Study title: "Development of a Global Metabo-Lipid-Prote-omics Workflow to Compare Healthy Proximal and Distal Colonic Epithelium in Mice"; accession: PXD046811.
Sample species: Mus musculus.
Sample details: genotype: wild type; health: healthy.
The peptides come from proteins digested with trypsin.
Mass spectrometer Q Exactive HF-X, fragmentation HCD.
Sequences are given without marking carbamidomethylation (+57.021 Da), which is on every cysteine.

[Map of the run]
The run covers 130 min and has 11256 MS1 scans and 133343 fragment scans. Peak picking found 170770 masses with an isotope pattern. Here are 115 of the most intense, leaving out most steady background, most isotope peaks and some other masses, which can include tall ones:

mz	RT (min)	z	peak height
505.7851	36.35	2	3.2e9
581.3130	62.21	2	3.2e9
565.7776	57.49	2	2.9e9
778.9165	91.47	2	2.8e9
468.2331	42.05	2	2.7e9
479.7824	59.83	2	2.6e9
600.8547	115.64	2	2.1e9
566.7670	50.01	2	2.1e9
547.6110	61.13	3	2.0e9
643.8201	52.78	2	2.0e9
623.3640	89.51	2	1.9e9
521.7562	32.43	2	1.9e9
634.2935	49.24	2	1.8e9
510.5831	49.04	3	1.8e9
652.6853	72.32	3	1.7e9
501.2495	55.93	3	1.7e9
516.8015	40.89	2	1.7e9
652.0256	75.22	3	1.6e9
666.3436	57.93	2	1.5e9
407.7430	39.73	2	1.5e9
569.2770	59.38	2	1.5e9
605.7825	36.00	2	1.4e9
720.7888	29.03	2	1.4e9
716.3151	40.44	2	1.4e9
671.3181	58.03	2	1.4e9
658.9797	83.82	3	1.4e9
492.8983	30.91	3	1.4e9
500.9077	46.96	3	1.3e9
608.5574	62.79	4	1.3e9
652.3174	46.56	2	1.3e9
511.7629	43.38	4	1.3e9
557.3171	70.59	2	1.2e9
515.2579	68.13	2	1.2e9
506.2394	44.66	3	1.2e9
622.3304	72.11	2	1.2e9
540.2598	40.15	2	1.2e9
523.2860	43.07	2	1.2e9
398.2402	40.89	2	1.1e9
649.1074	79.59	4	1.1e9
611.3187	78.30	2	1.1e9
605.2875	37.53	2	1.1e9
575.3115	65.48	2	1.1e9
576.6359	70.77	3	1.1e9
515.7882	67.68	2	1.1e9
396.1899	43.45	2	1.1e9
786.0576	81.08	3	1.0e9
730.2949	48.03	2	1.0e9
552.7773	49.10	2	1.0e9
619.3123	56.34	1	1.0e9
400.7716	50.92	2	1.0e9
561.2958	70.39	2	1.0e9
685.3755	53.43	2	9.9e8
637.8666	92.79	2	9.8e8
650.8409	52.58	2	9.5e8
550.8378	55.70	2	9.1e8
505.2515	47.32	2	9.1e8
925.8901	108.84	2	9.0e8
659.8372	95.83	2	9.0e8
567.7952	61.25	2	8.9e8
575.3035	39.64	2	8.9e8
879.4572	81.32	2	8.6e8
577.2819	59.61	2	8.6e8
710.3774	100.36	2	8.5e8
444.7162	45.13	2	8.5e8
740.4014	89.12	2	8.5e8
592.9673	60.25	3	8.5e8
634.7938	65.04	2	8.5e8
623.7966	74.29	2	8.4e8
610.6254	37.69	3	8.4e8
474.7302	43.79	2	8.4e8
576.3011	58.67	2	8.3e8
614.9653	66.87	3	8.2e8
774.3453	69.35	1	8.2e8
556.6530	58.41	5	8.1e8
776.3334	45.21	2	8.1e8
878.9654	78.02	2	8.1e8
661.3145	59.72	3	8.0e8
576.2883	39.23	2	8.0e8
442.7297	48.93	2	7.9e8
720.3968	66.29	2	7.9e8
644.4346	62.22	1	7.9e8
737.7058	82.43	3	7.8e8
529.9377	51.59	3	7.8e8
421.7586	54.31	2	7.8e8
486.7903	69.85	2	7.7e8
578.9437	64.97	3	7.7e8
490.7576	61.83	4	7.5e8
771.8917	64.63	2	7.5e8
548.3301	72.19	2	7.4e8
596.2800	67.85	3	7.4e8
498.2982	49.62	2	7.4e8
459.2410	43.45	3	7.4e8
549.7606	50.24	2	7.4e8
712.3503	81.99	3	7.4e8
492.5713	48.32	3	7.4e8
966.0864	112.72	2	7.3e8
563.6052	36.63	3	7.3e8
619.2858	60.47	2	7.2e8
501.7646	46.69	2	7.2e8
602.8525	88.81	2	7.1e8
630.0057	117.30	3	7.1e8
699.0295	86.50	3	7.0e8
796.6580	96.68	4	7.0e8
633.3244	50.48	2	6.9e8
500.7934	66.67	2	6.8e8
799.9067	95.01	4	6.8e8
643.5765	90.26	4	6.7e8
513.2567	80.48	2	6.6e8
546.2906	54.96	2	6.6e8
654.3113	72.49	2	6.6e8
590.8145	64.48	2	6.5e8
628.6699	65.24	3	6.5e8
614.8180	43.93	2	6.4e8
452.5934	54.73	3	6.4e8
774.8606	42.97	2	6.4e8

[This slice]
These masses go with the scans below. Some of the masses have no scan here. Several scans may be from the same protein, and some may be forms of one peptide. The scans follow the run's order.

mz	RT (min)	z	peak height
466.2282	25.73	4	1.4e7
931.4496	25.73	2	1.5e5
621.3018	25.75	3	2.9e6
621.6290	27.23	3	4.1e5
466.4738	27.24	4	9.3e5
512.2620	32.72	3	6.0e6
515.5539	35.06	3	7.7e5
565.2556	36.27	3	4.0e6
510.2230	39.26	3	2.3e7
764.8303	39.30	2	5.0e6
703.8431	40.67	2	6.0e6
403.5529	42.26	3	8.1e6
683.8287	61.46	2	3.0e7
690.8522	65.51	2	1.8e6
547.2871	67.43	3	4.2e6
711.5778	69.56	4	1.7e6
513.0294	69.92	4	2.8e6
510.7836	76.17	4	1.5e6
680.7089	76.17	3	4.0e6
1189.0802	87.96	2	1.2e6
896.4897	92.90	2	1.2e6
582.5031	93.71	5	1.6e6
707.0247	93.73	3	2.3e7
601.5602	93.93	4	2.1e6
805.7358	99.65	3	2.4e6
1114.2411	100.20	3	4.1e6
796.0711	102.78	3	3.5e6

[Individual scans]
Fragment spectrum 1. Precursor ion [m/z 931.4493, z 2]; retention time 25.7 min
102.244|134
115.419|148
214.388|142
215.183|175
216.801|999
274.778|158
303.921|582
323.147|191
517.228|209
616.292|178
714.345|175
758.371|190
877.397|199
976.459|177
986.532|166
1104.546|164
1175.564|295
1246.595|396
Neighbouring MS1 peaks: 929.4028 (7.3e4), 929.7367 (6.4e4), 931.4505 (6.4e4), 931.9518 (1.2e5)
Marked peaks:
m/z 877.397: y8
m/z 976.459: y9 +V
m/z 1104.546: y11 +GA
m/z 1175.564: y12 +A
m/z 1246.595: y13 +A
m/z 323.147: b3 +GHQ
m/z 517.228: b5 +GH
m/z 616.292: b6 +V
m/z 758.371: b8 +AA
m/z 714.345: b16-NH3++
Leading candidate: GHQGHVAAGAVSSTPSNER
Est. probability: 90%
Next best: -

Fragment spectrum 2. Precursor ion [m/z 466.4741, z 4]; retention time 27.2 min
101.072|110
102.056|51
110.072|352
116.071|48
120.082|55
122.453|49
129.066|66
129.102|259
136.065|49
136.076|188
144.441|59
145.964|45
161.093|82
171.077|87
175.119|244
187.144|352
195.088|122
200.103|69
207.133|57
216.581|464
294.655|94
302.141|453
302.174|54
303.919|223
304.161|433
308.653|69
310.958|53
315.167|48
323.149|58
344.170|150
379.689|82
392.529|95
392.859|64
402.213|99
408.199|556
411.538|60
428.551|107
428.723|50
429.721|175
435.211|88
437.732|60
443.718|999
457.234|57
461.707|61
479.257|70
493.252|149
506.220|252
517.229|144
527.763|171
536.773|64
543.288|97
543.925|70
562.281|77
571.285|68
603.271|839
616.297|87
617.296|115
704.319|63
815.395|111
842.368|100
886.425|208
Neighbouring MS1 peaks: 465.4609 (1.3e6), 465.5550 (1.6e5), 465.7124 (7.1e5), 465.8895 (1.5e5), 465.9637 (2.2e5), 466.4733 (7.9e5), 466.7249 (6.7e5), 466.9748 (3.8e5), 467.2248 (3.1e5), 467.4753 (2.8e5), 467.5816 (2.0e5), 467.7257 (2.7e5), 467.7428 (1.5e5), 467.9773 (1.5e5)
Relative to scan 1, the neutral mass is about 0.98 Da heavier. Recurring here: scan 1's b3, b5 and b6.
Marked peaks:
m/z 175.119: y1 +R
m/z 304.161: y2 +E
m/z 506.220: y4 +SN(+0.98)
m/z 603.271: y5 +P
m/z 302.141: y5++
m/z 704.319: y6 +T
m/z 195.088: b2 +GH
m/z 323.149: b3 +Q
m/z 517.229: b5 +GH
m/z 616.297: b6 +V
m/z 308.653: b6++
m/z 344.170: b7++ +A
m/z 379.689: b8++ +A
m/z 815.395: b9 +G
m/z 408.199: b9++
m/z 886.425: b10 +A
m/z 443.718: b10++
m/z 493.252: b11++ +V
m/z 536.773: b12++ +S
m/z 527.763: b12-H2O++
m/z 571.285: b13-H2O++
m/z 129.066: int AG
m/z 200.103: int AAG
m/z 315.167: int GAVS
m/z 101.072: immonium Q
m/z 102.056: immonium E
m/z 110.072: immonium H
Leading candidate: GHQGHVAAGAVSSTPSN(+0.98)ER
Est. probability: 99%
Next best: -

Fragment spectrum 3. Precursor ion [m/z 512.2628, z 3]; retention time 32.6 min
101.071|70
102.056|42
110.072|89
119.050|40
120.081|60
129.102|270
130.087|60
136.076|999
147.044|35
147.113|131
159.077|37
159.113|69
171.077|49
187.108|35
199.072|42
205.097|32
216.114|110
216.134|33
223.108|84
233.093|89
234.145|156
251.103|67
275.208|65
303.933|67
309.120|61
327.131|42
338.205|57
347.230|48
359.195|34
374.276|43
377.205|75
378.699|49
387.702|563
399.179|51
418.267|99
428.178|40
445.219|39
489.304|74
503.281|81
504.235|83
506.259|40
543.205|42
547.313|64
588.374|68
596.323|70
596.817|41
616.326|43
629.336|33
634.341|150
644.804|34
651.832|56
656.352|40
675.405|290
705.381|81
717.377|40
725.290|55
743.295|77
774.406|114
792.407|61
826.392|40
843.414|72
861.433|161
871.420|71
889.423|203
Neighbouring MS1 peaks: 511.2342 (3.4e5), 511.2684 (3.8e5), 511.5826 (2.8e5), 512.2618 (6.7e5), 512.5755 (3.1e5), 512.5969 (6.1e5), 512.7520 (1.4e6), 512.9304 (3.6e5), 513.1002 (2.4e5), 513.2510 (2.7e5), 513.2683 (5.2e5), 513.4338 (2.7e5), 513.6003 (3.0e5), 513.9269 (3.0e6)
Marked peaks:
m/z 147.113: y1 +K
m/z 275.208: y2 +K
m/z 374.276: y3 +V
m/z 489.304: y4 +D
m/z 588.374: y5 +V
m/z 675.405: y6 +S
m/z 338.205: y6++
m/z 503.281: y10++
m/z 596.323: y12++ +GE
m/z 129.102: y1-H2O
m/z 130.087: y1-NH3
m/z 651.832: y13-NH3++
m/z 199.072: b2-NH3
m/z 327.131: b3-NH3
m/z 743.295: b8-H2O
m/z 101.071: a1
m/z 506.259: precursor-H2O+++
m/z 102.056: immonium E
Leading candidate: QSQGESGSVSVDVKK
Est. probability: 99%
Next best: -

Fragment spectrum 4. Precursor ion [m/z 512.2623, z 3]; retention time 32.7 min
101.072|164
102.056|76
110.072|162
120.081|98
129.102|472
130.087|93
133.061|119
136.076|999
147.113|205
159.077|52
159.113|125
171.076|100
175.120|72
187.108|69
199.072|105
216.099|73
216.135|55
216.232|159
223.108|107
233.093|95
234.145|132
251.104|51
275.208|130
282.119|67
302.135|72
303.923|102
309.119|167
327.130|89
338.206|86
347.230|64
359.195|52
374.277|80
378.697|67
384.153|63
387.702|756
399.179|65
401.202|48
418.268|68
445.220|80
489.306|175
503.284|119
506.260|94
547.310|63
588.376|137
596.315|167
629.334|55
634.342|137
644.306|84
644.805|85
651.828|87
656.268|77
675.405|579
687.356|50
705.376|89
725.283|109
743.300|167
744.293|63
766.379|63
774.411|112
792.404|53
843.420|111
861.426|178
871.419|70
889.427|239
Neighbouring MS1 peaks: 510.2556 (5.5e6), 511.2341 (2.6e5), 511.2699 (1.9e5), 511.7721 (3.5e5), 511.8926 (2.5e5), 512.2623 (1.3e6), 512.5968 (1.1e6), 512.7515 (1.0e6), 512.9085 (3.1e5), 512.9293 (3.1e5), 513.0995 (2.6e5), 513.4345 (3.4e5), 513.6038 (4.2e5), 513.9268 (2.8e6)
Same precursor as scan 3 and at about the same time. The peaks in common include scan 3's y2, y3, y4, y5, y6, y6++, y10++ and y12++.
Marked peaks:
m/z 147.113: y1 +K
m/z 275.208: y2 +K
m/z 374.277: y3 +V
m/z 489.306: y4 +D
m/z 588.376: y5 +V
m/z 675.405: y6 +S
m/z 338.206: y6++
m/z 503.284: y10++
m/z 596.315: y12++ +GE
m/z 216.099: b2 +QS
m/z 129.102: y1-H2O
m/z 130.087: y1-NH3
m/z 651.828: y13-NH3++
m/z 199.072: b2-NH3
m/z 327.130: b3-NH3
m/z 384.153: b4-NH3
m/z 656.268: b7-H2O
m/z 743.300: b8-H2O
m/z 101.072: a1
m/z 506.260: precursor-H2O+++
m/z 302.135: int SVD
m/z 401.202: int VSVD
m/z 102.056: immonium E
Leading candidate: QSQGESGSVSVDVKK
Est. probability: 99%
Next best: -

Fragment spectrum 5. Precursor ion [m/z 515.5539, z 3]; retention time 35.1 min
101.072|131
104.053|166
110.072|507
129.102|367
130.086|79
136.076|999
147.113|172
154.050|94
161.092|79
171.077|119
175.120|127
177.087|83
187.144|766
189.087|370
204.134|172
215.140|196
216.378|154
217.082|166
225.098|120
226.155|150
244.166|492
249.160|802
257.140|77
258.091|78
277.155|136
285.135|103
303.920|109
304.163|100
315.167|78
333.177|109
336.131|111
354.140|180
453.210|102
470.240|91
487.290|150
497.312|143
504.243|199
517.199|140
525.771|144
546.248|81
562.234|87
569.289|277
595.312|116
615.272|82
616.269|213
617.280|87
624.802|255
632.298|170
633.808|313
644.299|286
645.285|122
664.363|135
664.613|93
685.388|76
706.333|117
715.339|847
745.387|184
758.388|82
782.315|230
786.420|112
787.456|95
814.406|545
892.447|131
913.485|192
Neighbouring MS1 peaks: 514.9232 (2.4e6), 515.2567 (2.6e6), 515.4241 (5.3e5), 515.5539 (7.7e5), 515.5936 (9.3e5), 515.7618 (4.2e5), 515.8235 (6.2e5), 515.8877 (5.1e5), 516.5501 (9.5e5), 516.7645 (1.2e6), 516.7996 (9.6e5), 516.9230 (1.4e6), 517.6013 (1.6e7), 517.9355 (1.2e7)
Marked peaks:
m/z 175.120: y1 +R
m/z 304.163: y2 +E
m/z 504.243: y4 +AE
m/z 632.298: y5 +Q
m/z 562.234: b4
m/z 782.315: b6 +YG
m/z 615.272: y5-NH3
m/z 101.072: immonium Q
m/z 104.053: immonium M
m/z 136.076: immonium Y
Leading candidate: M(+15.99)REEYGMQAEER
Est. probability: 98%
Next best: -

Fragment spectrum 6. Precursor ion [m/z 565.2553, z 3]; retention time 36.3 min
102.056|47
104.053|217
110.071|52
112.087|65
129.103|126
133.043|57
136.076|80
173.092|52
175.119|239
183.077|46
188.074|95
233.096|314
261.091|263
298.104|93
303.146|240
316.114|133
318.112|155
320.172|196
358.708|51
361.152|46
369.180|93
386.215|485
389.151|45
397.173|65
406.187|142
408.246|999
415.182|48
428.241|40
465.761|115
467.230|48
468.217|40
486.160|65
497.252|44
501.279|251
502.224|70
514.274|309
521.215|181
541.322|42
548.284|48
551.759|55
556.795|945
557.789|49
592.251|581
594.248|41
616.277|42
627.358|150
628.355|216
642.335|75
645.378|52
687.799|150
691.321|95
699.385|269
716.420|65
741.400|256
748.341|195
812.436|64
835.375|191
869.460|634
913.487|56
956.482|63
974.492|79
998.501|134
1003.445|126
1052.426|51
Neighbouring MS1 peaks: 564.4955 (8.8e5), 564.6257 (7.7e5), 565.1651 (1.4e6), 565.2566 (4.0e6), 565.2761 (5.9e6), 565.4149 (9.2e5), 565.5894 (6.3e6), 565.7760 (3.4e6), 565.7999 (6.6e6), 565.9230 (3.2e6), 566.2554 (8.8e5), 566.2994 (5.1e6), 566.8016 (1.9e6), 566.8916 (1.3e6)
Marked peaks:
m/z 175.119: y1 +R
m/z 406.187: y3 +CA
m/z 521.215: y4 +D
m/z 592.251: y5 +A
m/z 691.321: y6 +V
m/z 748.341: y7 +G
m/z 835.375: y8 +S
m/z 1052.426: y10 +GC
m/z 687.799: y13++ +PPQ
m/z 320.172: b2 +YR
m/z 514.274: b4 +PP
m/z 642.335: b5 +Q
m/z 1003.445: b9
m/z 502.224: b9++
m/z 551.759: b10++ +V
m/z 303.146: b2-NH3
m/z 497.252: b4-NH3
m/z 112.087: immonium R-NH3
m/z 133.043: immonium C(cam)
m/z 136.076: immonium Y
Leading candidate: YRPPQGCSGVADCAR
Est. probability: 99%
Next best: -
Likely interfering peptide: MEGANIQPNR (2+), giving b2 261.091, b3 318.112, y3 386.215, b4 389.151, b6 616.277, y5 627.358, y6 741.400, y7 812.436, y8 869.460, y9 998.501

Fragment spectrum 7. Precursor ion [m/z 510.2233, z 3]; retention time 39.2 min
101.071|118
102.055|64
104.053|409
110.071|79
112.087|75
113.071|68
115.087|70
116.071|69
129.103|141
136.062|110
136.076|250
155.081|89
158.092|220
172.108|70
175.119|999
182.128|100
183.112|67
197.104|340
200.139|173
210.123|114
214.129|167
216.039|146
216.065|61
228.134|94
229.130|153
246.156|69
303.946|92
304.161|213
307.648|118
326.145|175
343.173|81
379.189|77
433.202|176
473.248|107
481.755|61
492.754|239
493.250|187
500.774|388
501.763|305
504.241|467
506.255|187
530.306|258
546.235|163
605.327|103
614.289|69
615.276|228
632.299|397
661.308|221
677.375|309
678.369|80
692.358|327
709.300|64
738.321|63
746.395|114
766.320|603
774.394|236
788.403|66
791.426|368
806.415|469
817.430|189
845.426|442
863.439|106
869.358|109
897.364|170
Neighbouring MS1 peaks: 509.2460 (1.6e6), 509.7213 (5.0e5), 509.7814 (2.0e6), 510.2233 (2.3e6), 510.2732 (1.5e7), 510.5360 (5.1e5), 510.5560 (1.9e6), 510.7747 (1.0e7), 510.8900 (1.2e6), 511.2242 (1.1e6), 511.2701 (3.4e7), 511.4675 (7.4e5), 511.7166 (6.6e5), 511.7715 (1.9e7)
Against scan 5, this peptide measures about 15.99 Da lighter. Recurring here: scan 5's y1, y2, y4 and y5. Moved by the same mass: that scan's b4 to 546.235, b6 to 766.320.
Marked peaks:
m/z 175.119: y1 +R
m/z 304.161: y2 +E
m/z 433.202: y3 +E
m/z 504.241: y4 +A
m/z 632.299: y5 +Q
m/z 546.235: b4
m/z 709.300: b5 +Y
m/z 766.320: b6 +G
m/z 897.364: b7 +M
m/z 158.092: y1-NH3
m/z 614.289: y5-H2O
m/z 615.276: y5-NH3
m/z 307.648: y5-H2O++
m/z 738.321: a6
m/z 101.071: immonium Q
m/z 102.055: immonium E
m/z 104.053: immonium M
m/z 112.087: immonium R-NH3
m/z 136.076: immonium Y
Leading candidate: MREEYGMQAEER
Est. probability: 99%
Next best: -
Likely interfering peptide: GREFGNLAR (2+), giving b2 214.129, y2 246.156, b3 343.173, y5 530.306, b6 661.308, y6 677.375, b7 774.394, y7 806.415, b8 845.426

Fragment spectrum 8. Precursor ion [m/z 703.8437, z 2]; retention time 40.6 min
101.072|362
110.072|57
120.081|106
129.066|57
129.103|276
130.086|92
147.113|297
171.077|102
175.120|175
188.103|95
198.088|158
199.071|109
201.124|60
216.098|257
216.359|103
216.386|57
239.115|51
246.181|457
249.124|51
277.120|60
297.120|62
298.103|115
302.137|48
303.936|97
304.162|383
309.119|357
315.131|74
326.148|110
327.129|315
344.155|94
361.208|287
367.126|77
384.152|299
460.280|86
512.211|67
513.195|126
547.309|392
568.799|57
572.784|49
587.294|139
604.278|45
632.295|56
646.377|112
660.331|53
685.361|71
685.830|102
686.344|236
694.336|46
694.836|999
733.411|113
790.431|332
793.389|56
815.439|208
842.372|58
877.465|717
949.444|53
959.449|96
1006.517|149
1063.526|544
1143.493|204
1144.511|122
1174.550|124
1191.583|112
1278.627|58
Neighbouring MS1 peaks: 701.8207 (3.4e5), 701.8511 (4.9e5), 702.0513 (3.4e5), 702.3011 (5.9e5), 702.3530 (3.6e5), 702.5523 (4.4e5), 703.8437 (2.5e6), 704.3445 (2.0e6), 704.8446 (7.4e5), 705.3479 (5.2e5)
Relative to scan 4, the neutral mass is about 128.09 Da lighter. Recurring here: scan 4's b2 and y1. Shifted by that mass: scan 4's y3 to 246.181 (y2 here), y4 to 361.208 (y3 here), y5 to 460.280 (y4 here), y6 to 547.309 (y5 here).
Marked peaks:
m/z 147.113: y1 +K
m/z 246.181: y2 +V
m/z 361.208: y3 +D
m/z 460.280: y4 +V
m/z 547.309: y5 +S
m/z 646.377: y6 +V
m/z 733.411: y7 +S
m/z 790.431: y8 +G
m/z 877.465: y9 +S
m/z 1006.517: y10 +E
m/z 1063.526: y11 +G
m/z 1191.583: y12 +Q
m/z 1278.627: y13 +S
m/z 216.098: b2 +QS
m/z 344.155: b3 +Q
m/z 129.103: y1-H2O
m/z 130.086: y1-NH3
m/z 1174.550: y12-NH3
m/z 587.294: y12-H2O++
m/z 198.088: b2-H2O
m/z 199.071: b2-NH3
m/z 326.148: b3-H2O
m/z 327.129: b3-NH3
m/z 384.152: b4-NH3
m/z 512.211: b5-H2O
m/z 513.195: b5-NH3
m/z 842.372: b9-H2O
m/z 1143.493: b12-H2O
m/z 101.072: a1
m/z 188.103: a2
m/z 694.836: precursor-H2O++
m/z 297.120: int QGE-H2O
m/z 302.137: int SVD
m/z 315.131: int QGE
Leading candidate: QSQGESGSVSVDVK
Est. probability: 99%
Next best: -

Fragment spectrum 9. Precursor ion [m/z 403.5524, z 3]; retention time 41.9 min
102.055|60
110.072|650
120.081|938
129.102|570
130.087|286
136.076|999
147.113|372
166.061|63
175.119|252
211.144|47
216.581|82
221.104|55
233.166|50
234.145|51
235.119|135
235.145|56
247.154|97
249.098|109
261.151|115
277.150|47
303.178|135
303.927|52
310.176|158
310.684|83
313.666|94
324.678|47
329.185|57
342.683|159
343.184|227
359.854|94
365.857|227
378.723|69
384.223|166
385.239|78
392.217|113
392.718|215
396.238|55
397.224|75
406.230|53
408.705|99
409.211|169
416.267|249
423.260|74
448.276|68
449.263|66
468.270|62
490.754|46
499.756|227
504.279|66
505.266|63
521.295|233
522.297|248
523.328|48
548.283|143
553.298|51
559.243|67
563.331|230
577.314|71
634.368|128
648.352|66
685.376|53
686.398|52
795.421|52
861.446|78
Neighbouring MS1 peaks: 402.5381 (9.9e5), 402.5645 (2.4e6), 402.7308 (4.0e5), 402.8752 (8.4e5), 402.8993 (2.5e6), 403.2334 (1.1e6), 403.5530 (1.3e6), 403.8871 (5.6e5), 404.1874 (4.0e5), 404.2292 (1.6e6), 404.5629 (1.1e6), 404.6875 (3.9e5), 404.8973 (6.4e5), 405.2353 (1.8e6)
Marked peaks:
m/z 147.113: y1 +K
m/z 448.276: y4 +TSI
m/z 861.446: y7 +EFH
m/z 499.756: y8++ +H
m/z 548.283: y9++ +P
m/z 365.857: y9+++
m/z 211.144: b2 +IP
m/z 129.102: y1-H2O
m/z 130.087: y1-NH3
m/z 490.754: y8-H2O++
m/z 102.055: immonium E
m/z 110.072: immonium H
m/z 120.081: immonium F
Leading candidate: IPHEFHTSIK
Est. probability: 99%
Next best: -

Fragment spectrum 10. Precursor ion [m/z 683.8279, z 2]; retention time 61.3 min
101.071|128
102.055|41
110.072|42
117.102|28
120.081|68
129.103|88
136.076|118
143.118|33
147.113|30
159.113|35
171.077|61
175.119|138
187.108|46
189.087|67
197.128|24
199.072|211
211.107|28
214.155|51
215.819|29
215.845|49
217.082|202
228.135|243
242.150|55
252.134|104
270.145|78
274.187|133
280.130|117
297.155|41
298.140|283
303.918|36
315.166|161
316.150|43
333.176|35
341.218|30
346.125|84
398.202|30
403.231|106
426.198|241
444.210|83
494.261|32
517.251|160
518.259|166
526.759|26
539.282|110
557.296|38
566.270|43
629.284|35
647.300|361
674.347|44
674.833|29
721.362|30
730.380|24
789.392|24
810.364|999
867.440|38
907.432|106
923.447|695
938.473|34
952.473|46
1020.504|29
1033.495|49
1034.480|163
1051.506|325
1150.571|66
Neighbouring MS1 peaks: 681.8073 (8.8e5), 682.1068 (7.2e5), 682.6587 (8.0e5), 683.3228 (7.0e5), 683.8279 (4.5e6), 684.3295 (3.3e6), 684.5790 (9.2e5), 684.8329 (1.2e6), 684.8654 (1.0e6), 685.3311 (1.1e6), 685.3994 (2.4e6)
Marked peaks:
m/z 175.119: y1 +R
m/z 274.187: y2 +V
m/z 403.231: y3 +E
m/z 518.259: y4 +D
m/z 647.300: y5 +E
m/z 810.364: y6 +Y
m/z 923.447: y7 +L
m/z 1051.506: y8 +Q
m/z 1150.571: y9 +V
m/z 217.082: b2 +ES
m/z 316.150: b3 +V
m/z 444.210: b4 +Q
m/z 557.296: b5 +L
m/z 629.284: y5-H2O
m/z 1033.495: y8-H2O
m/z 1034.480: y8-NH3
m/z 517.251: y8-H2O++
m/z 199.072: b2-H2O
m/z 298.140: b3-H2O
m/z 426.198: b4-H2O
m/z 539.282: b5-H2O
m/z 102.055: a1
m/z 189.087: a2
m/z 159.113: int SV-CO
m/z 187.108: int SV
m/z 214.155: int QL-CO
m/z 228.135: int VQ
m/z 242.150: int QL
m/z 297.155: int SVQ-H2O
m/z 315.166: int SVQ
m/z 341.218: int VQL
m/z 101.071: immonium Q
m/z 136.076: immonium Y
Leading candidate: ESVQLYEDEVR
Est. probability: 99%
Next best: -

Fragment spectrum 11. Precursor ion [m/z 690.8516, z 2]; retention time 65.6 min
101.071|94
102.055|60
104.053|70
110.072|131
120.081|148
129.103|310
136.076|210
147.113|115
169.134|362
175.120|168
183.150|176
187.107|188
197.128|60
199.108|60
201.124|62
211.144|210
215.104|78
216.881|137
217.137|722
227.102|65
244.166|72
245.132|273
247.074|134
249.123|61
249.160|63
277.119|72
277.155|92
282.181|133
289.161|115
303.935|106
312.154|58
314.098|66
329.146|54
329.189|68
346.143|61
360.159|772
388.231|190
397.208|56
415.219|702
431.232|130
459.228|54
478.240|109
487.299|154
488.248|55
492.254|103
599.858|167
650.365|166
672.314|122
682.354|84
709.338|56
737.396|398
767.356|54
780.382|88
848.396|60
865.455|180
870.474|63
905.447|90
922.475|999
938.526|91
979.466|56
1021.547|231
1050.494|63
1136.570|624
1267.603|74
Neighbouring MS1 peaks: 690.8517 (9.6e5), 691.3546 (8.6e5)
Marked peaks:
m/z 175.120: y1 +R
m/z 289.161: y2 +N
m/z 388.231: y3 +V
m/z 487.299: y4 +V
m/z 650.365: y5 +Y
m/z 737.396: y6 +S
m/z 865.455: y7 +Q
m/z 922.475: y8 +G
m/z 1021.547: y9 +V
m/z 1136.570: y10 +D
m/z 1267.603: y11 +M
m/z 245.132: b2 +IM
m/z 360.159: b3 +D
m/z 459.228: b4 +V
m/z 905.447: y8-NH3
m/z 217.137: a2
m/z 431.232: a4
m/z 187.107: int DV-CO
m/z 215.104: int DV
m/z 247.074: int MD
m/z 346.143: int MDV
m/z 101.071: immonium Q
m/z 104.053: immonium M
m/z 136.076: immonium Y
Leading candidate: IMDVGQSYVVNR
Est. probability: 99%
Next best: -

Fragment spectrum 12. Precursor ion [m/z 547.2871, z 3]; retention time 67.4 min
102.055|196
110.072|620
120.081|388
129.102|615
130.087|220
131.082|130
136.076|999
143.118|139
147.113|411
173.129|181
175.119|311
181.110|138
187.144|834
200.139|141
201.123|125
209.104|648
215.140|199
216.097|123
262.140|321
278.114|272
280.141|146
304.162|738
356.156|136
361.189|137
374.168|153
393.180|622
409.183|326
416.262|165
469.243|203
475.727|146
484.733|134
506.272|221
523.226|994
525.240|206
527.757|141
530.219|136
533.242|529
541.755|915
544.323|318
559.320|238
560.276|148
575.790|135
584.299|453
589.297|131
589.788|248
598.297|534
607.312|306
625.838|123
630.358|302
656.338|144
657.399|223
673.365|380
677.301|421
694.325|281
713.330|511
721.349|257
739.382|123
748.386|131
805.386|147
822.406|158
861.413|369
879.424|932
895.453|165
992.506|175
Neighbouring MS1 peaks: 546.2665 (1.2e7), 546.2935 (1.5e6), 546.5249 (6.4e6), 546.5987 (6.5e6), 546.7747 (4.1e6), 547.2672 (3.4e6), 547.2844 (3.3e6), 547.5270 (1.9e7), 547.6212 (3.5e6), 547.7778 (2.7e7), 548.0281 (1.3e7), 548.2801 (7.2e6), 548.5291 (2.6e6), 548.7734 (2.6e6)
Marked peaks:
m/z 175.119: y1 +R
m/z 416.262: y3 +QL
m/z 544.323: y4 +Q
m/z 657.399: y5 +L
m/z 525.240: b5
m/z 102.055: immonium E
m/z 110.072: immonium H
Leading candidate: TSHQALESELQQLR
Est. probability: 90%
Next best: -
Likely interfering peptide: HAAENPGKYNILGTNTIMDK (4+), giving y1 147.113, b2 209.104, y2 262.140, b3 280.141, y3 393.180, b4 409.183, b5 523.226, y5 607.312, b7 677.301, y7 822.406, y8 879.424, y9 992.506

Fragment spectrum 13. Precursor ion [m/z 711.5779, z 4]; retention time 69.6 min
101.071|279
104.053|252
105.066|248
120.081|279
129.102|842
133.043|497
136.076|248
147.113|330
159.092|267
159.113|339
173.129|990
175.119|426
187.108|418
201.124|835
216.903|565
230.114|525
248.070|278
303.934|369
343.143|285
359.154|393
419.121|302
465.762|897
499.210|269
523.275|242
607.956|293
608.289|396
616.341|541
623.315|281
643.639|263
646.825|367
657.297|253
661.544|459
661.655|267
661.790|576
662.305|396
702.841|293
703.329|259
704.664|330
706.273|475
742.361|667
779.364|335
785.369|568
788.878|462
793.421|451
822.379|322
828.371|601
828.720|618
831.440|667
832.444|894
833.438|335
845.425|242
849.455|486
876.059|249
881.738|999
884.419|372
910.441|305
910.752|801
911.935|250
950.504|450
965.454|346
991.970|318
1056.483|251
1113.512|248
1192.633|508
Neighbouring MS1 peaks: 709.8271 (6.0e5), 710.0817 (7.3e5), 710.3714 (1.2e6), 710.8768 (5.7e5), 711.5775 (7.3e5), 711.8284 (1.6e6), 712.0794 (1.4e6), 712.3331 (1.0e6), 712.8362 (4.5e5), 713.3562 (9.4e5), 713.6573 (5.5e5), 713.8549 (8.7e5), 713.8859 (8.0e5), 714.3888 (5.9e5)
Marked peaks:
m/z 175.119: y1 +R
m/z 616.341: y5
m/z 465.762: y7++ +WK
m/z 523.275: y8++ +D
m/z 623.315: y10++ +AE
m/z 884.419: y14++
m/z 991.970: y16++ +SQ
m/z 661.655: y16+++
m/z 1056.483: y17++ +E
m/z 704.664: y17+++
m/z 742.361: y18+++ +L
m/z 785.369: y19+++ +E
m/z 828.371: y20+++ +E
m/z 881.738: y21+++ +C
m/z 910.752: y22+++ +S
m/z 201.124: b2 +LS
m/z 343.143: b3-H2O
m/z 173.129: a2
m/z 419.121: int CEE
m/z 101.071: immonium Q
m/z 133.043: immonium C(cam)
m/z 159.092: immonium W
Leading candidate: LSCEELESQHQQEAEDWKQELAR
Est. probability: 99%
Next best: -

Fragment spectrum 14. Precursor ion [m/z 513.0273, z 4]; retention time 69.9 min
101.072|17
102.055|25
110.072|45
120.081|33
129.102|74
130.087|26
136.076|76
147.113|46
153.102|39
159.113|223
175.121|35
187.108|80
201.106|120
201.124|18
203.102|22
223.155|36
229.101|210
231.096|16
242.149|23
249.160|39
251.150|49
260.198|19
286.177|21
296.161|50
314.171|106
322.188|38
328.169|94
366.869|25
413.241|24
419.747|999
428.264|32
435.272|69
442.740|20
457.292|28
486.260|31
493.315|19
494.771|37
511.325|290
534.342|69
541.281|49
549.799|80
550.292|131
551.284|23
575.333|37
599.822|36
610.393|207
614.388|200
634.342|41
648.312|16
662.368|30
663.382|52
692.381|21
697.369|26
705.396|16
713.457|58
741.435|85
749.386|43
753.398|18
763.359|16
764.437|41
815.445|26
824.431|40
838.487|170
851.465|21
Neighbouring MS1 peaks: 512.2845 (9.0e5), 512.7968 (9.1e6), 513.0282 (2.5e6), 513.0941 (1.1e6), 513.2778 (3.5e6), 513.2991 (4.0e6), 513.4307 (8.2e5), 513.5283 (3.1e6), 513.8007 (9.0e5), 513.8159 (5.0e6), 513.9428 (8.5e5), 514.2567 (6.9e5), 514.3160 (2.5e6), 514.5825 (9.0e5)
Marked peaks:
m/z 175.121: y1 +R
m/z 322.188: y2 +F
m/z 435.272: y3 +I
m/z 534.342: y4 +V
m/z 663.382: y5 +E
m/z 764.437: y6 +T
m/z 851.465: y7 +S
m/z 251.150: b2 +HI
m/z 442.740: b8++
m/z 486.260: b9++ +S
m/z 550.292: b10++ +Q
m/z 599.822: b11++ +V
m/z 541.281: b10-H2O++
m/z 634.342: b12-H2O++
m/z 749.386: b14-H2O++
m/z 223.155: a2
m/z 101.072: immonium Q
m/z 102.055: immonium E
m/z 110.072: immonium H
m/z 120.081: immonium F
Leading candidate: HITLGPHQSQVSTEVIFR
Est. probability: 99%
Next best: -

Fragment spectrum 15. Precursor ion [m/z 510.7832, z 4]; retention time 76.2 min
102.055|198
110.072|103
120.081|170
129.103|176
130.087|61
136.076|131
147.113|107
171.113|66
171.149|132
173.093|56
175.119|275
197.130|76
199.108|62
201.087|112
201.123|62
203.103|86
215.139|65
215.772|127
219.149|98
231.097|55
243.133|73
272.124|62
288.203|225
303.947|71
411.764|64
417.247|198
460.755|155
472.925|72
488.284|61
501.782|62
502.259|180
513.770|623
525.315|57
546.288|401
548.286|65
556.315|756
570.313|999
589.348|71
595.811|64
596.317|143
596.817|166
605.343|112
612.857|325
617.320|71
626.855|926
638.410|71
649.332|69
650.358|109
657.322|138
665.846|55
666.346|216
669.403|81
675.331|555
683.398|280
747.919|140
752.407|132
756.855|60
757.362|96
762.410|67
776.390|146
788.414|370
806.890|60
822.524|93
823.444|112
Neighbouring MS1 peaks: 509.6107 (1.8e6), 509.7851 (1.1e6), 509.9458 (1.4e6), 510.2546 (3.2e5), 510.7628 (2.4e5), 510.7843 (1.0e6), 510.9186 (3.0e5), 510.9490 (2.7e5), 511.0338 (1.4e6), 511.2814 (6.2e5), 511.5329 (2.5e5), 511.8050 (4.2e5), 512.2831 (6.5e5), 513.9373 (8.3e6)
Marked peaks:
m/z 175.119: y1 +R
m/z 288.203: y2 +L
m/z 417.247: y3 +E
m/z 546.288: y4 +E
m/z 675.331: y5 +E
m/z 788.414: y6 +L
m/z 513.770: b8++
m/z 570.313: b9++ +L
m/z 626.855: b10++ +L
m/z 683.398: b11++ +L
m/z 747.919: b12++ +E
m/z 657.322: y5-H2O
m/z 215.139: int EL-CO
m/z 243.133: int EL
m/z 102.055: immonium E
Leading candidate: VRELERENLLLEEELR
Est. probability: 99%
Next best: -

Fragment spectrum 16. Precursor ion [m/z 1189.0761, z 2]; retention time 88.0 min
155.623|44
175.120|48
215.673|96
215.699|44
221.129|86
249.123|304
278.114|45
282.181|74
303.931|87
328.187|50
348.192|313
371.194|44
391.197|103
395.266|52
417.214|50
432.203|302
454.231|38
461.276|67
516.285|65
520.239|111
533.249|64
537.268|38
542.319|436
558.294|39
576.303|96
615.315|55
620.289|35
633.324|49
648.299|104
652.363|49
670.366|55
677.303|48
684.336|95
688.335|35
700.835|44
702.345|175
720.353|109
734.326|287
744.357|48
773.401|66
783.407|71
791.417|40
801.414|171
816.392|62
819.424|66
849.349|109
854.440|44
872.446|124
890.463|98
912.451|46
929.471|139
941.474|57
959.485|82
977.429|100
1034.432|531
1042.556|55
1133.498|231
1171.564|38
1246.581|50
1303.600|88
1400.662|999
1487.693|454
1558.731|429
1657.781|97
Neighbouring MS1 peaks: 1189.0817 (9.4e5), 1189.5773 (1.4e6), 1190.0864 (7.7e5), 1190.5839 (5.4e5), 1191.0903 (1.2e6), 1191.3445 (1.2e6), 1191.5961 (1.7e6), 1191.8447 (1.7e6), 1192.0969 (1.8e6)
Marked peaks:
m/z 175.120: y1 +R
m/z 432.203: y3 +PC
m/z 533.249: y4 +T
m/z 620.289: y5 +S
m/z 677.303: y6 +G
m/z 734.326: y7 +G
m/z 849.349: y8 +D
m/z 1034.432: y11 +GGA
m/z 1133.498: y12 +V
m/z 1246.581: y13 +L
m/z 1303.600: y14 +G
m/z 1400.662: y15 +P
m/z 700.835: y15++
m/z 1487.693: y16 +S
m/z 744.357: y16++
m/z 1558.731: y17 +A
m/z 1657.781: y18 +V
m/z 249.123: b2 +TF
m/z 348.192: b3 +V
m/z 461.276: b4 +L
m/z 576.303: b5 +D
m/z 633.324: b6 +G
m/z 720.353: b7 +S
m/z 819.424: b8 +V
m/z 890.463: b9 +A
m/z 558.294: b5-H2O
m/z 615.315: b6-H2O
m/z 702.345: b7-H2O
m/z 801.414: b8-H2O
m/z 872.446: b9-H2O
m/z 959.485: b10-H2O
m/z 221.129: a2
m/z 328.187: int VLD
Leading candidate: TFVLDGSVASPGLVGGADGGSTPCR
Est. probability: 99%
Next best: -

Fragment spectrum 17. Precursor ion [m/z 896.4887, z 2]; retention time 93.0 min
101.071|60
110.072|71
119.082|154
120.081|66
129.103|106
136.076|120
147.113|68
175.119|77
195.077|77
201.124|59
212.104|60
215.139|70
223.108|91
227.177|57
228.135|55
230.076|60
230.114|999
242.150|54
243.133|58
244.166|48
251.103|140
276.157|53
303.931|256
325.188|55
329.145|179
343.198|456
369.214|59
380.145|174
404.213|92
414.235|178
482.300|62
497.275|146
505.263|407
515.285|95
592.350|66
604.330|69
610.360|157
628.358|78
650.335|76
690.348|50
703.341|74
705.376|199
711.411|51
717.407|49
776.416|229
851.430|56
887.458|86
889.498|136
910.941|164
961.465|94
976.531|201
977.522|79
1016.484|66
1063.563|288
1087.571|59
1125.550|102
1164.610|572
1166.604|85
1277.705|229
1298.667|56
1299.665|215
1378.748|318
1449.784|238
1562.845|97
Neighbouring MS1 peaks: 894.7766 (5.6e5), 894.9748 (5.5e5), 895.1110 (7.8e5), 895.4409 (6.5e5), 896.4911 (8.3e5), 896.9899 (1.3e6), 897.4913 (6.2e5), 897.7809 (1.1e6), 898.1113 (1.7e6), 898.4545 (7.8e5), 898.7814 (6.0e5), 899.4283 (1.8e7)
Marked peaks:
m/z 147.113: y1 +K
m/z 276.157: y2 +E
m/z 404.213: y3 +Q
m/z 505.263: y4 +T
m/z 604.330: y5 +V
m/z 705.376: y6 +T
m/z 776.416: y7 +A
m/z 889.498: y8 +L
m/z 976.531: y9 +S
m/z 1063.563: y10 +S
m/z 1164.610: y11 +T
m/z 1277.705: y12 +L
m/z 1378.748: y13 +T
m/z 1449.784: y14 +A
m/z 1562.845: y15 +L
m/z 230.114: b2 +TQ
m/z 343.198: b3 +L
m/z 414.235: b4 +A
m/z 515.285: b5 +T
m/z 628.358: b6 +L
m/z 129.103: y1-H2O
m/z 212.104: b2-H2O
m/z 325.188: b3-H2O
m/z 497.275: b5-H2O
m/z 610.360: b6-H2O
m/z 711.411: b7-H2O
m/z 201.124: int SL
m/z 215.139: int TL
m/z 242.150: int QL
m/z 101.071: immonium Q
Leading candidate: TQLATLTSSLATVTQEK
Est. probability: 99%
Next best: -

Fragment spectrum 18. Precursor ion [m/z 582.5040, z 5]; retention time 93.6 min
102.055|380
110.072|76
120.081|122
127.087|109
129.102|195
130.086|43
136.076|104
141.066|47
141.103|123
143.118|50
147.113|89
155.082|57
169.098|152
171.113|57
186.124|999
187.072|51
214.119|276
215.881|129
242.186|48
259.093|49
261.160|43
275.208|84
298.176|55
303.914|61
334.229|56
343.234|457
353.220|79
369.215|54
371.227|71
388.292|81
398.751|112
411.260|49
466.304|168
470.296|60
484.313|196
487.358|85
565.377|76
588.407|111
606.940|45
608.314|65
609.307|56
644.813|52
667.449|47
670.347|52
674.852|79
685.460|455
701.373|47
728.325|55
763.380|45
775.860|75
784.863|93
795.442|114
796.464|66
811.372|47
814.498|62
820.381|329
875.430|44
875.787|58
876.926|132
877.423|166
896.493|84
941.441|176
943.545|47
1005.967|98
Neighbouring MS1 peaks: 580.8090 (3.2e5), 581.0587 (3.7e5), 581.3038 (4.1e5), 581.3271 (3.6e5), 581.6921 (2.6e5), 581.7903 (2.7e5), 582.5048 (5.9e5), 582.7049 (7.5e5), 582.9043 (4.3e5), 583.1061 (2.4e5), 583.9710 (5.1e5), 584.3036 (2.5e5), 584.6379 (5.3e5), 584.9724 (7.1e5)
Marked peaks:
m/z 147.113: y1 +K
m/z 275.208: y2 +K
m/z 388.292: y3 +I
m/z 487.358: y4 +V
m/z 588.407: y5 +T
m/z 685.460: y6 +P
m/z 343.234: y6++
m/z 814.498: y7 +E
m/z 943.545: y8 +E
m/z 214.119: b2 +NV
m/z 129.102: y1-H2O
m/z 130.086: y1-NH3
m/z 667.449: y6-H2O
m/z 334.229: y6-H2O++
m/z 398.751: y7-H2O++
m/z 896.493: y16-NH3++
m/z 186.124: a2
m/z 143.118: int VA-CO
m/z 171.113: int VA
m/z 187.072: int AD
m/z 242.186: int IK
m/z 259.093: int EE
m/z 298.176: int PTV
m/z 411.260: int PTVI
m/z 102.055: immonium E
m/z 110.072: immonium H
m/z 136.076: immonium Y
Leading candidate: NVADDYIHTAACLHSLALEEPTVIKK
Est. probability: 90%
Next best: -

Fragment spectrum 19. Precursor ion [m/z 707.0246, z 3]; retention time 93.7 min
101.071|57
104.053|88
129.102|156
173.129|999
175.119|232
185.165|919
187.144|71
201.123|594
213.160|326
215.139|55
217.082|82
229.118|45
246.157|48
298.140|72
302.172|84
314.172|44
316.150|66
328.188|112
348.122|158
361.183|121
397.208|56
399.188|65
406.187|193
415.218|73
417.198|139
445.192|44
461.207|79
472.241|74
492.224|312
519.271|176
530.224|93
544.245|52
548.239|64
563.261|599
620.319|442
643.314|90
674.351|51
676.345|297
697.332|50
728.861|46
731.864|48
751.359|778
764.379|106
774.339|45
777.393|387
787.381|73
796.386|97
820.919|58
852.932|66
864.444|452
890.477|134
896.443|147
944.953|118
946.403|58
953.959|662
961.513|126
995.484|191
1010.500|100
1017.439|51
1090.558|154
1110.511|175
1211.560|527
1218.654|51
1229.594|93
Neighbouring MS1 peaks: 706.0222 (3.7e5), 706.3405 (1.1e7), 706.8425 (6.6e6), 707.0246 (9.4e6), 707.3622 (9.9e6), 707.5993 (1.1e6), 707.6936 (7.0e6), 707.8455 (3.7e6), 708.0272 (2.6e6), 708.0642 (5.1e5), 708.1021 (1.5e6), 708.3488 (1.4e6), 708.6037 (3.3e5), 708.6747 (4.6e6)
Marked peaks:
m/z 175.119: y1 +R
m/z 361.183: y3 +AD
m/z 492.224: y4 +M
m/z 563.261: y5 +A
m/z 676.345: y6 +L
m/z 777.393: y7 +T
m/z 890.477: y8 +L
m/z 961.513: y9 +A
m/z 1090.558: y10 +E
m/z 1218.654: y11 +K
m/z 674.351: y12++ +E
m/z 731.864: y13++ +D
m/z 796.386: y14++ +E
m/z 852.932: y15++ +L
m/z 896.443: y16++ +S
m/z 953.959: y17++ +D
m/z 1010.500: y18++ +I
m/z 213.160: b2 +VI
m/z 328.188: b3 +D
m/z 415.218: b4 +S
m/z 1229.594: b11
m/z 787.381: y14-H2O++
m/z 944.953: y17-H2O++
m/z 397.208: b4-H2O
m/z 185.165: a2
m/z 187.144: int LT-CO
m/z 215.139: int LT
m/z 229.118: int ID
m/z 298.140: int IDS-H2O
m/z 314.172: int EAL
m/z 316.150: int IDS
m/z 445.192: int DSLE
m/z 104.053: immonium M
Leading candidate: VIDSLEDEKEALTLAMADR
Est. probability: 99%
Next best: -
Likely interfering peptide: TVTDMLMTICAR (2+), giving b2 201.123, y2 246.157, b3 302.172, y3 406.187, b4 417.198, y4 519.271, b5 548.239, y5 620.319, y6 751.359, y7 864.444, y8 995.484, y9 1110.511, y10 1211.560

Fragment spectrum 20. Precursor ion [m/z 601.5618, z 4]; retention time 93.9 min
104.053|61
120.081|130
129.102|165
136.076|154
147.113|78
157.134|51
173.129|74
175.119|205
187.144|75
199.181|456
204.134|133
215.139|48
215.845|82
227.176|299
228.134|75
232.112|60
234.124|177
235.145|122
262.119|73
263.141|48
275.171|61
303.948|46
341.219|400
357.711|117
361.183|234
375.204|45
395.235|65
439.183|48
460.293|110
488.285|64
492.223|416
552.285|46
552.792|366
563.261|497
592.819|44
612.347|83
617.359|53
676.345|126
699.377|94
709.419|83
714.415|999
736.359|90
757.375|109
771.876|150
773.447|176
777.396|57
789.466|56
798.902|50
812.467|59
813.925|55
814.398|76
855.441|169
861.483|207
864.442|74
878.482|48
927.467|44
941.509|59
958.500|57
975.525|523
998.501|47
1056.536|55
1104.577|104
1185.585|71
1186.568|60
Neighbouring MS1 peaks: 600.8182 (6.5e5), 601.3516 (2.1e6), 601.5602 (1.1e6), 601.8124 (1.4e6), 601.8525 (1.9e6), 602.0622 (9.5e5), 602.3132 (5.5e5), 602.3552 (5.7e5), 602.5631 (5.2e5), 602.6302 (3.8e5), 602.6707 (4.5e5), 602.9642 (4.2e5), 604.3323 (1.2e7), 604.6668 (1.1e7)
Compared with scan 19, this peptide measures about 284.17 Da heavier. The peaks in common include scan 19's y1, y3, y4, y5, y6 and y7. Shifted by that mass: that scan's b3 to 612.347 (b5 here), b4 to 699.377 (b6 here).
Marked peaks:
m/z 175.119: y1 +R
m/z 361.183: y3 +AD
m/z 492.223: y4 +M
m/z 563.261: y5 +A
m/z 676.345: y6 +L
m/z 777.396: y7 +T
m/z 612.347: b5
m/z 699.377: b6 +S
m/z 812.467: b7 +L
m/z 941.509: b8 +E
m/z 1056.536: b9 +D
m/z 1185.585: b10 +E
m/z 757.375: b13++ +KEA
m/z 813.925: b14++ +L
m/z 864.442: b15++ +T
m/z 855.441: b15-H2O++
m/z 104.053: immonium M
Leading candidate: QRVIDSLEDEKEALTLAMADR
Est. probability: 99%
Next best: -
Likely interfering peptide: LLNFPTIVER (2+), giving b2 227.176, b3 341.219, b4 488.285, y5 617.359, y6 714.415, y7 861.483, y8 975.525

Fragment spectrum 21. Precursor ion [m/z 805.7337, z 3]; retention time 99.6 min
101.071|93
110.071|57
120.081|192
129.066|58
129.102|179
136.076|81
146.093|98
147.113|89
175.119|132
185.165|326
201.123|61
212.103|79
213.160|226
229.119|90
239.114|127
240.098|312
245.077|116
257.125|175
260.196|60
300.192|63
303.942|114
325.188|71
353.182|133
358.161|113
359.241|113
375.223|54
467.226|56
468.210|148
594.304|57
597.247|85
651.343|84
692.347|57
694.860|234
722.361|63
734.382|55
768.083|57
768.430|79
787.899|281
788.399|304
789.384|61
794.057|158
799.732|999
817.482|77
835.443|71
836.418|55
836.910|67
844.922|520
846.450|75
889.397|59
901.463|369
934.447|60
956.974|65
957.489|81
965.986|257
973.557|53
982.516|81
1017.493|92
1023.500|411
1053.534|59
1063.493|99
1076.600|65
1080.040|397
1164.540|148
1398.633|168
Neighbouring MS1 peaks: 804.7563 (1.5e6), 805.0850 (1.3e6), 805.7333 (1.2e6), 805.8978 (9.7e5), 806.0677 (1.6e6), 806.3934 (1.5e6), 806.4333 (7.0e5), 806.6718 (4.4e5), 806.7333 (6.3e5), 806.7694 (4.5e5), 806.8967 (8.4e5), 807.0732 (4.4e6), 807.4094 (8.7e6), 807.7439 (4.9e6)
Marked peaks:
m/z 175.119: y1 +R
m/z 359.241: y3 +AL
m/z 651.343: y12++
m/z 694.860: y13++ +S
m/z 787.899: y14++ +W
m/z 844.922: y15++ +N
m/z 901.463: y16++ +L
m/z 965.986: y17++ +E
m/z 1023.500: y18++ +D
m/z 1080.040: y19++ +L
m/z 257.125: b2 +QQ
m/z 956.974: y17-H2O++
m/z 239.114: b2-H2O
m/z 240.098: b2-NH3
m/z 353.182: b3-NH3
m/z 467.226: b4-H2O
m/z 468.210: b4-NH3
m/z 597.247: b5-NH3
m/z 101.071: a1
m/z 799.732: precursor-H2O+++
m/z 245.077: int DE
m/z 788.399: y14++ iso1
Leading candidate: QQLDELNWSTALAEGERDALR
Est. probability: 99%
Next best: -
Likely interfering peptide: LDENSAFLQFNWK (2+), giving y1 147.113, b2 229.119, b3 358.161, y4 594.304, y5 722.361, y6 835.443, y7 982.516

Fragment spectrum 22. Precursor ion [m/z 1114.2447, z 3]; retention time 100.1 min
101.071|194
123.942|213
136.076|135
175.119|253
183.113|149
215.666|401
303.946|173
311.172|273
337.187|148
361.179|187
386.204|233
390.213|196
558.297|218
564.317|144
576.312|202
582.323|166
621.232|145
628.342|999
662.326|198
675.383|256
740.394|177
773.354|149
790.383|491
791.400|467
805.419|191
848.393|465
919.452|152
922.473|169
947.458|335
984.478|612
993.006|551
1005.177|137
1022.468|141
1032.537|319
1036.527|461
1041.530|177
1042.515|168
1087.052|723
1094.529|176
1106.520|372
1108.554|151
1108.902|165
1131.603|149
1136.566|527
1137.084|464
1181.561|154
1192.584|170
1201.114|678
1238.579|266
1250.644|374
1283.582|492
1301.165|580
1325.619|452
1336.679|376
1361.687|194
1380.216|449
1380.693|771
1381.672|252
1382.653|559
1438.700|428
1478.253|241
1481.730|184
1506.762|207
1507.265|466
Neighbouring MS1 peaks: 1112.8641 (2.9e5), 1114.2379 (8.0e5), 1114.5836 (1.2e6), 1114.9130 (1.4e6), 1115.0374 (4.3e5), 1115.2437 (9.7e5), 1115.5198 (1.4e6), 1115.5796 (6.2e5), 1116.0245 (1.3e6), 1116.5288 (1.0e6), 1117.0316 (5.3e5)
Marked peaks:
m/z 175.119: y1 +R
m/z 576.312: y5
m/z 675.383: y6 +V
m/z 919.452: y8 +ED
m/z 1032.537: y9 +L
m/z 1131.603: y10 +V
m/z 993.006: y18++
m/z 1036.527: y19++ +S
m/z 1087.052: y20++ +T
m/z 1136.566: y21++ +V
m/z 1201.114: y22++ +E
m/z 1250.644: y23++ +V
m/z 1301.165: y24++ +T
m/z 1336.679: y25++ +A
m/z 1380.216: y26++ +S
m/z 1478.253: y28++ +PV
m/z 1506.762: y29++ +G
m/z 386.204: b4
m/z 582.323: b6 +PV
m/z 740.394: b8 +SA
m/z 558.297: y5-H2O
m/z 1192.584: y22-NH3++
m/z 183.113: b2-H2O
m/z 311.172: b3-H2O
m/z 564.317: b6-H2O
m/z 1481.730: b29-H2O++
m/z 1108.554: precursor-NH3+++
m/z 101.071: immonium Q
m/z 1507.265: y29++ iso1
Leading candidate: VTQGPVSATVEVTSPTGFVQSHVLEDVSQSVR
Est. probability: 99%
Next best: -

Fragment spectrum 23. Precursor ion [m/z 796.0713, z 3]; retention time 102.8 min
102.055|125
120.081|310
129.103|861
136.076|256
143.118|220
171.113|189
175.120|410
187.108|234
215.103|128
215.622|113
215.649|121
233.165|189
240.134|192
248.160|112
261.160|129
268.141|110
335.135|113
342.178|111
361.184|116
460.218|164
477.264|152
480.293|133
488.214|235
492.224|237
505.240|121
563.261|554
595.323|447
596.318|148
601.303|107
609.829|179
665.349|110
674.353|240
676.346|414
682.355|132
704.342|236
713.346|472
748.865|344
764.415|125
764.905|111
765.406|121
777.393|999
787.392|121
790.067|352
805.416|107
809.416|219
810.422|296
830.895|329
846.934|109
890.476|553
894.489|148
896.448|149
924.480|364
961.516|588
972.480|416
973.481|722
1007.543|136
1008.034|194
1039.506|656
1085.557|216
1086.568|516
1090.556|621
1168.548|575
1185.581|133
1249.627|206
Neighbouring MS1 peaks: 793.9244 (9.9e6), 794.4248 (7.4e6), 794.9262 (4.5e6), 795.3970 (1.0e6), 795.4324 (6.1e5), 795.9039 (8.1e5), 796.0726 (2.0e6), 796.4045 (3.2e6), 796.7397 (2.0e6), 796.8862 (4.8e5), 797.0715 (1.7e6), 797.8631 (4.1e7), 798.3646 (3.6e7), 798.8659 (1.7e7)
Compared with scan 20, this peptide measures about 17.03 Da lighter. Recurring here: that scan's y1, y3, y4, y5, y6 and y7. Shifted by that mass: that scan's b5 to 595.323, b6 to 682.355, b8 to 924.480, b9 to 1039.506, b10 to 1168.548.
Marked peaks:
m/z 175.120: y1 +R
m/z 361.184: y3 +AD
m/z 492.224: y4 +M
m/z 563.261: y5 +A
m/z 676.346: y6 +L
m/z 777.393: y7 +T
m/z 890.476: y8 +L
m/z 961.516: y9 +A
m/z 1090.556: y10 +E
m/z 609.829: y11++ +K
m/z 674.353: y12++ +E
m/z 896.448: y16++
m/z 268.141: b2 +(-17.03)-QR
m/z 480.293: b4 +VI
m/z 595.323: b5 +D
m/z 682.355: b6 +S
m/z 924.480: b8 +LE
m/z 1039.506: b9 +D
m/z 1168.548: b10 +E
m/z 713.346: b12++ +KE
m/z 748.865: b13++ +A
m/z 805.416: b14++ +L
m/z 665.349: y12-H2O++
m/z 704.342: b12-H2O++
m/z 846.934: b15-H2O++
m/z 790.067: precursor-H2O+++
m/z 102.055: immonium E
Leading candidate: (-17.03)-QRVIDSLEDEKEALTLAMADR
Est. probability: 99%
Next best: -

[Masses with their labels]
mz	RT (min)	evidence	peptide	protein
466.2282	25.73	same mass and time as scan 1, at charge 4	GHQGHVAAGAVSSTPSNER	Synm
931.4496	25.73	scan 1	GHQGHVAAGAVSSTPSNER	Synm
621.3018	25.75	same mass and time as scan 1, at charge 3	GHQGHVAAGAVSSTPSNER	Synm
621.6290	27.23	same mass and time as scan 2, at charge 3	GHQGHVAAGAVSSTPSN(+0.98)ER	Synm
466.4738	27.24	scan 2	GHQGHVAAGAVSSTPSN(+0.98)ER	Synm
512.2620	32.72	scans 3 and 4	QSQGESGSVSVDVKK	Synm
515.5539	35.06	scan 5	M(+15.99)REEYGMQAEER	Synm
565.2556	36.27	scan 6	YRPPQGCSGVADCAR	Pbxip1
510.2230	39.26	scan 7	MREEYGMQAEER	Synm
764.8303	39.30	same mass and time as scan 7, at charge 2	MREEYGMQAEER	Synm
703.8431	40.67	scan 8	QSQGESGSVSVDVK	Synm
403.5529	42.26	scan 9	IPHEFHTSIK	Synm
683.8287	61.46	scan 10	ESVQLYEDEVR	Synm
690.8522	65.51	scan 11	IMDVGQSYVVNR	Pfkfb4
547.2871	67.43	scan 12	TSHQALESELQQLR	Pbxip1
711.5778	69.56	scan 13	LSCEELESQHQQEAEDWKQELAR	Gcc1
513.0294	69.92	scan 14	HITLGPHQSQVSTEVIFR	Synm
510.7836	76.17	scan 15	VRELERENLLLEEELR	Synm
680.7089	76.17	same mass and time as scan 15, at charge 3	VRELERENLLLEEELR	Synm
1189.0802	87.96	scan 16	TFVLDGSVASPGLVGGADGGSTPCR	Synm
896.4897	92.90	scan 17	TQLATLTSSLATVTQEK	Gcc1
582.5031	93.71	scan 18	NVADDYIHTAACLHSLALEEPTVIKK	Snx5
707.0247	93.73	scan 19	VIDSLEDEKEALTLAMADR	Synm
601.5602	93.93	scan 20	QRVIDSLEDEKEALTLAMADR	Synm
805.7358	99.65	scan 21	QQLDELNWSTALAEGERDALR	Synm
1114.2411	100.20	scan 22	VTQGPVSATVEVTSPTGFVQSHVLEDVSQSVR	Synm
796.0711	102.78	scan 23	(-17.03)-QRVIDSLEDEKEALTLAMADR	Synm

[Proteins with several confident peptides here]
- Scans 1, 2, 3, 4, 5, 7, 8, 9, 10, 14, 15, 16, 19, 20, 21, 22 and 23: 13 peptides of Synemin (Synm, Q70IV5). These scans cover residues 29-44, 69-89, 197-207, 258-290, 475-493, 929-938, 974-988, 1094-1125, 1171-1188 and 1416-1440 of its 1561 residues.
- Scans 6 and 12: 2 peptides of Pre-B-cell leukemia transcription factor-interacting protein 1 (Pbxip1, Q3TVI8). These scans cover residues 322-335 and 578-592 of its 727 residues.
- Scans 13 and 17: 2 peptides of GRIP and coiled-coil domain-containing protein 1 (Gcc1, Q9D4H2). These scans cover residues 163-179 and 536-558 of its 778 residues.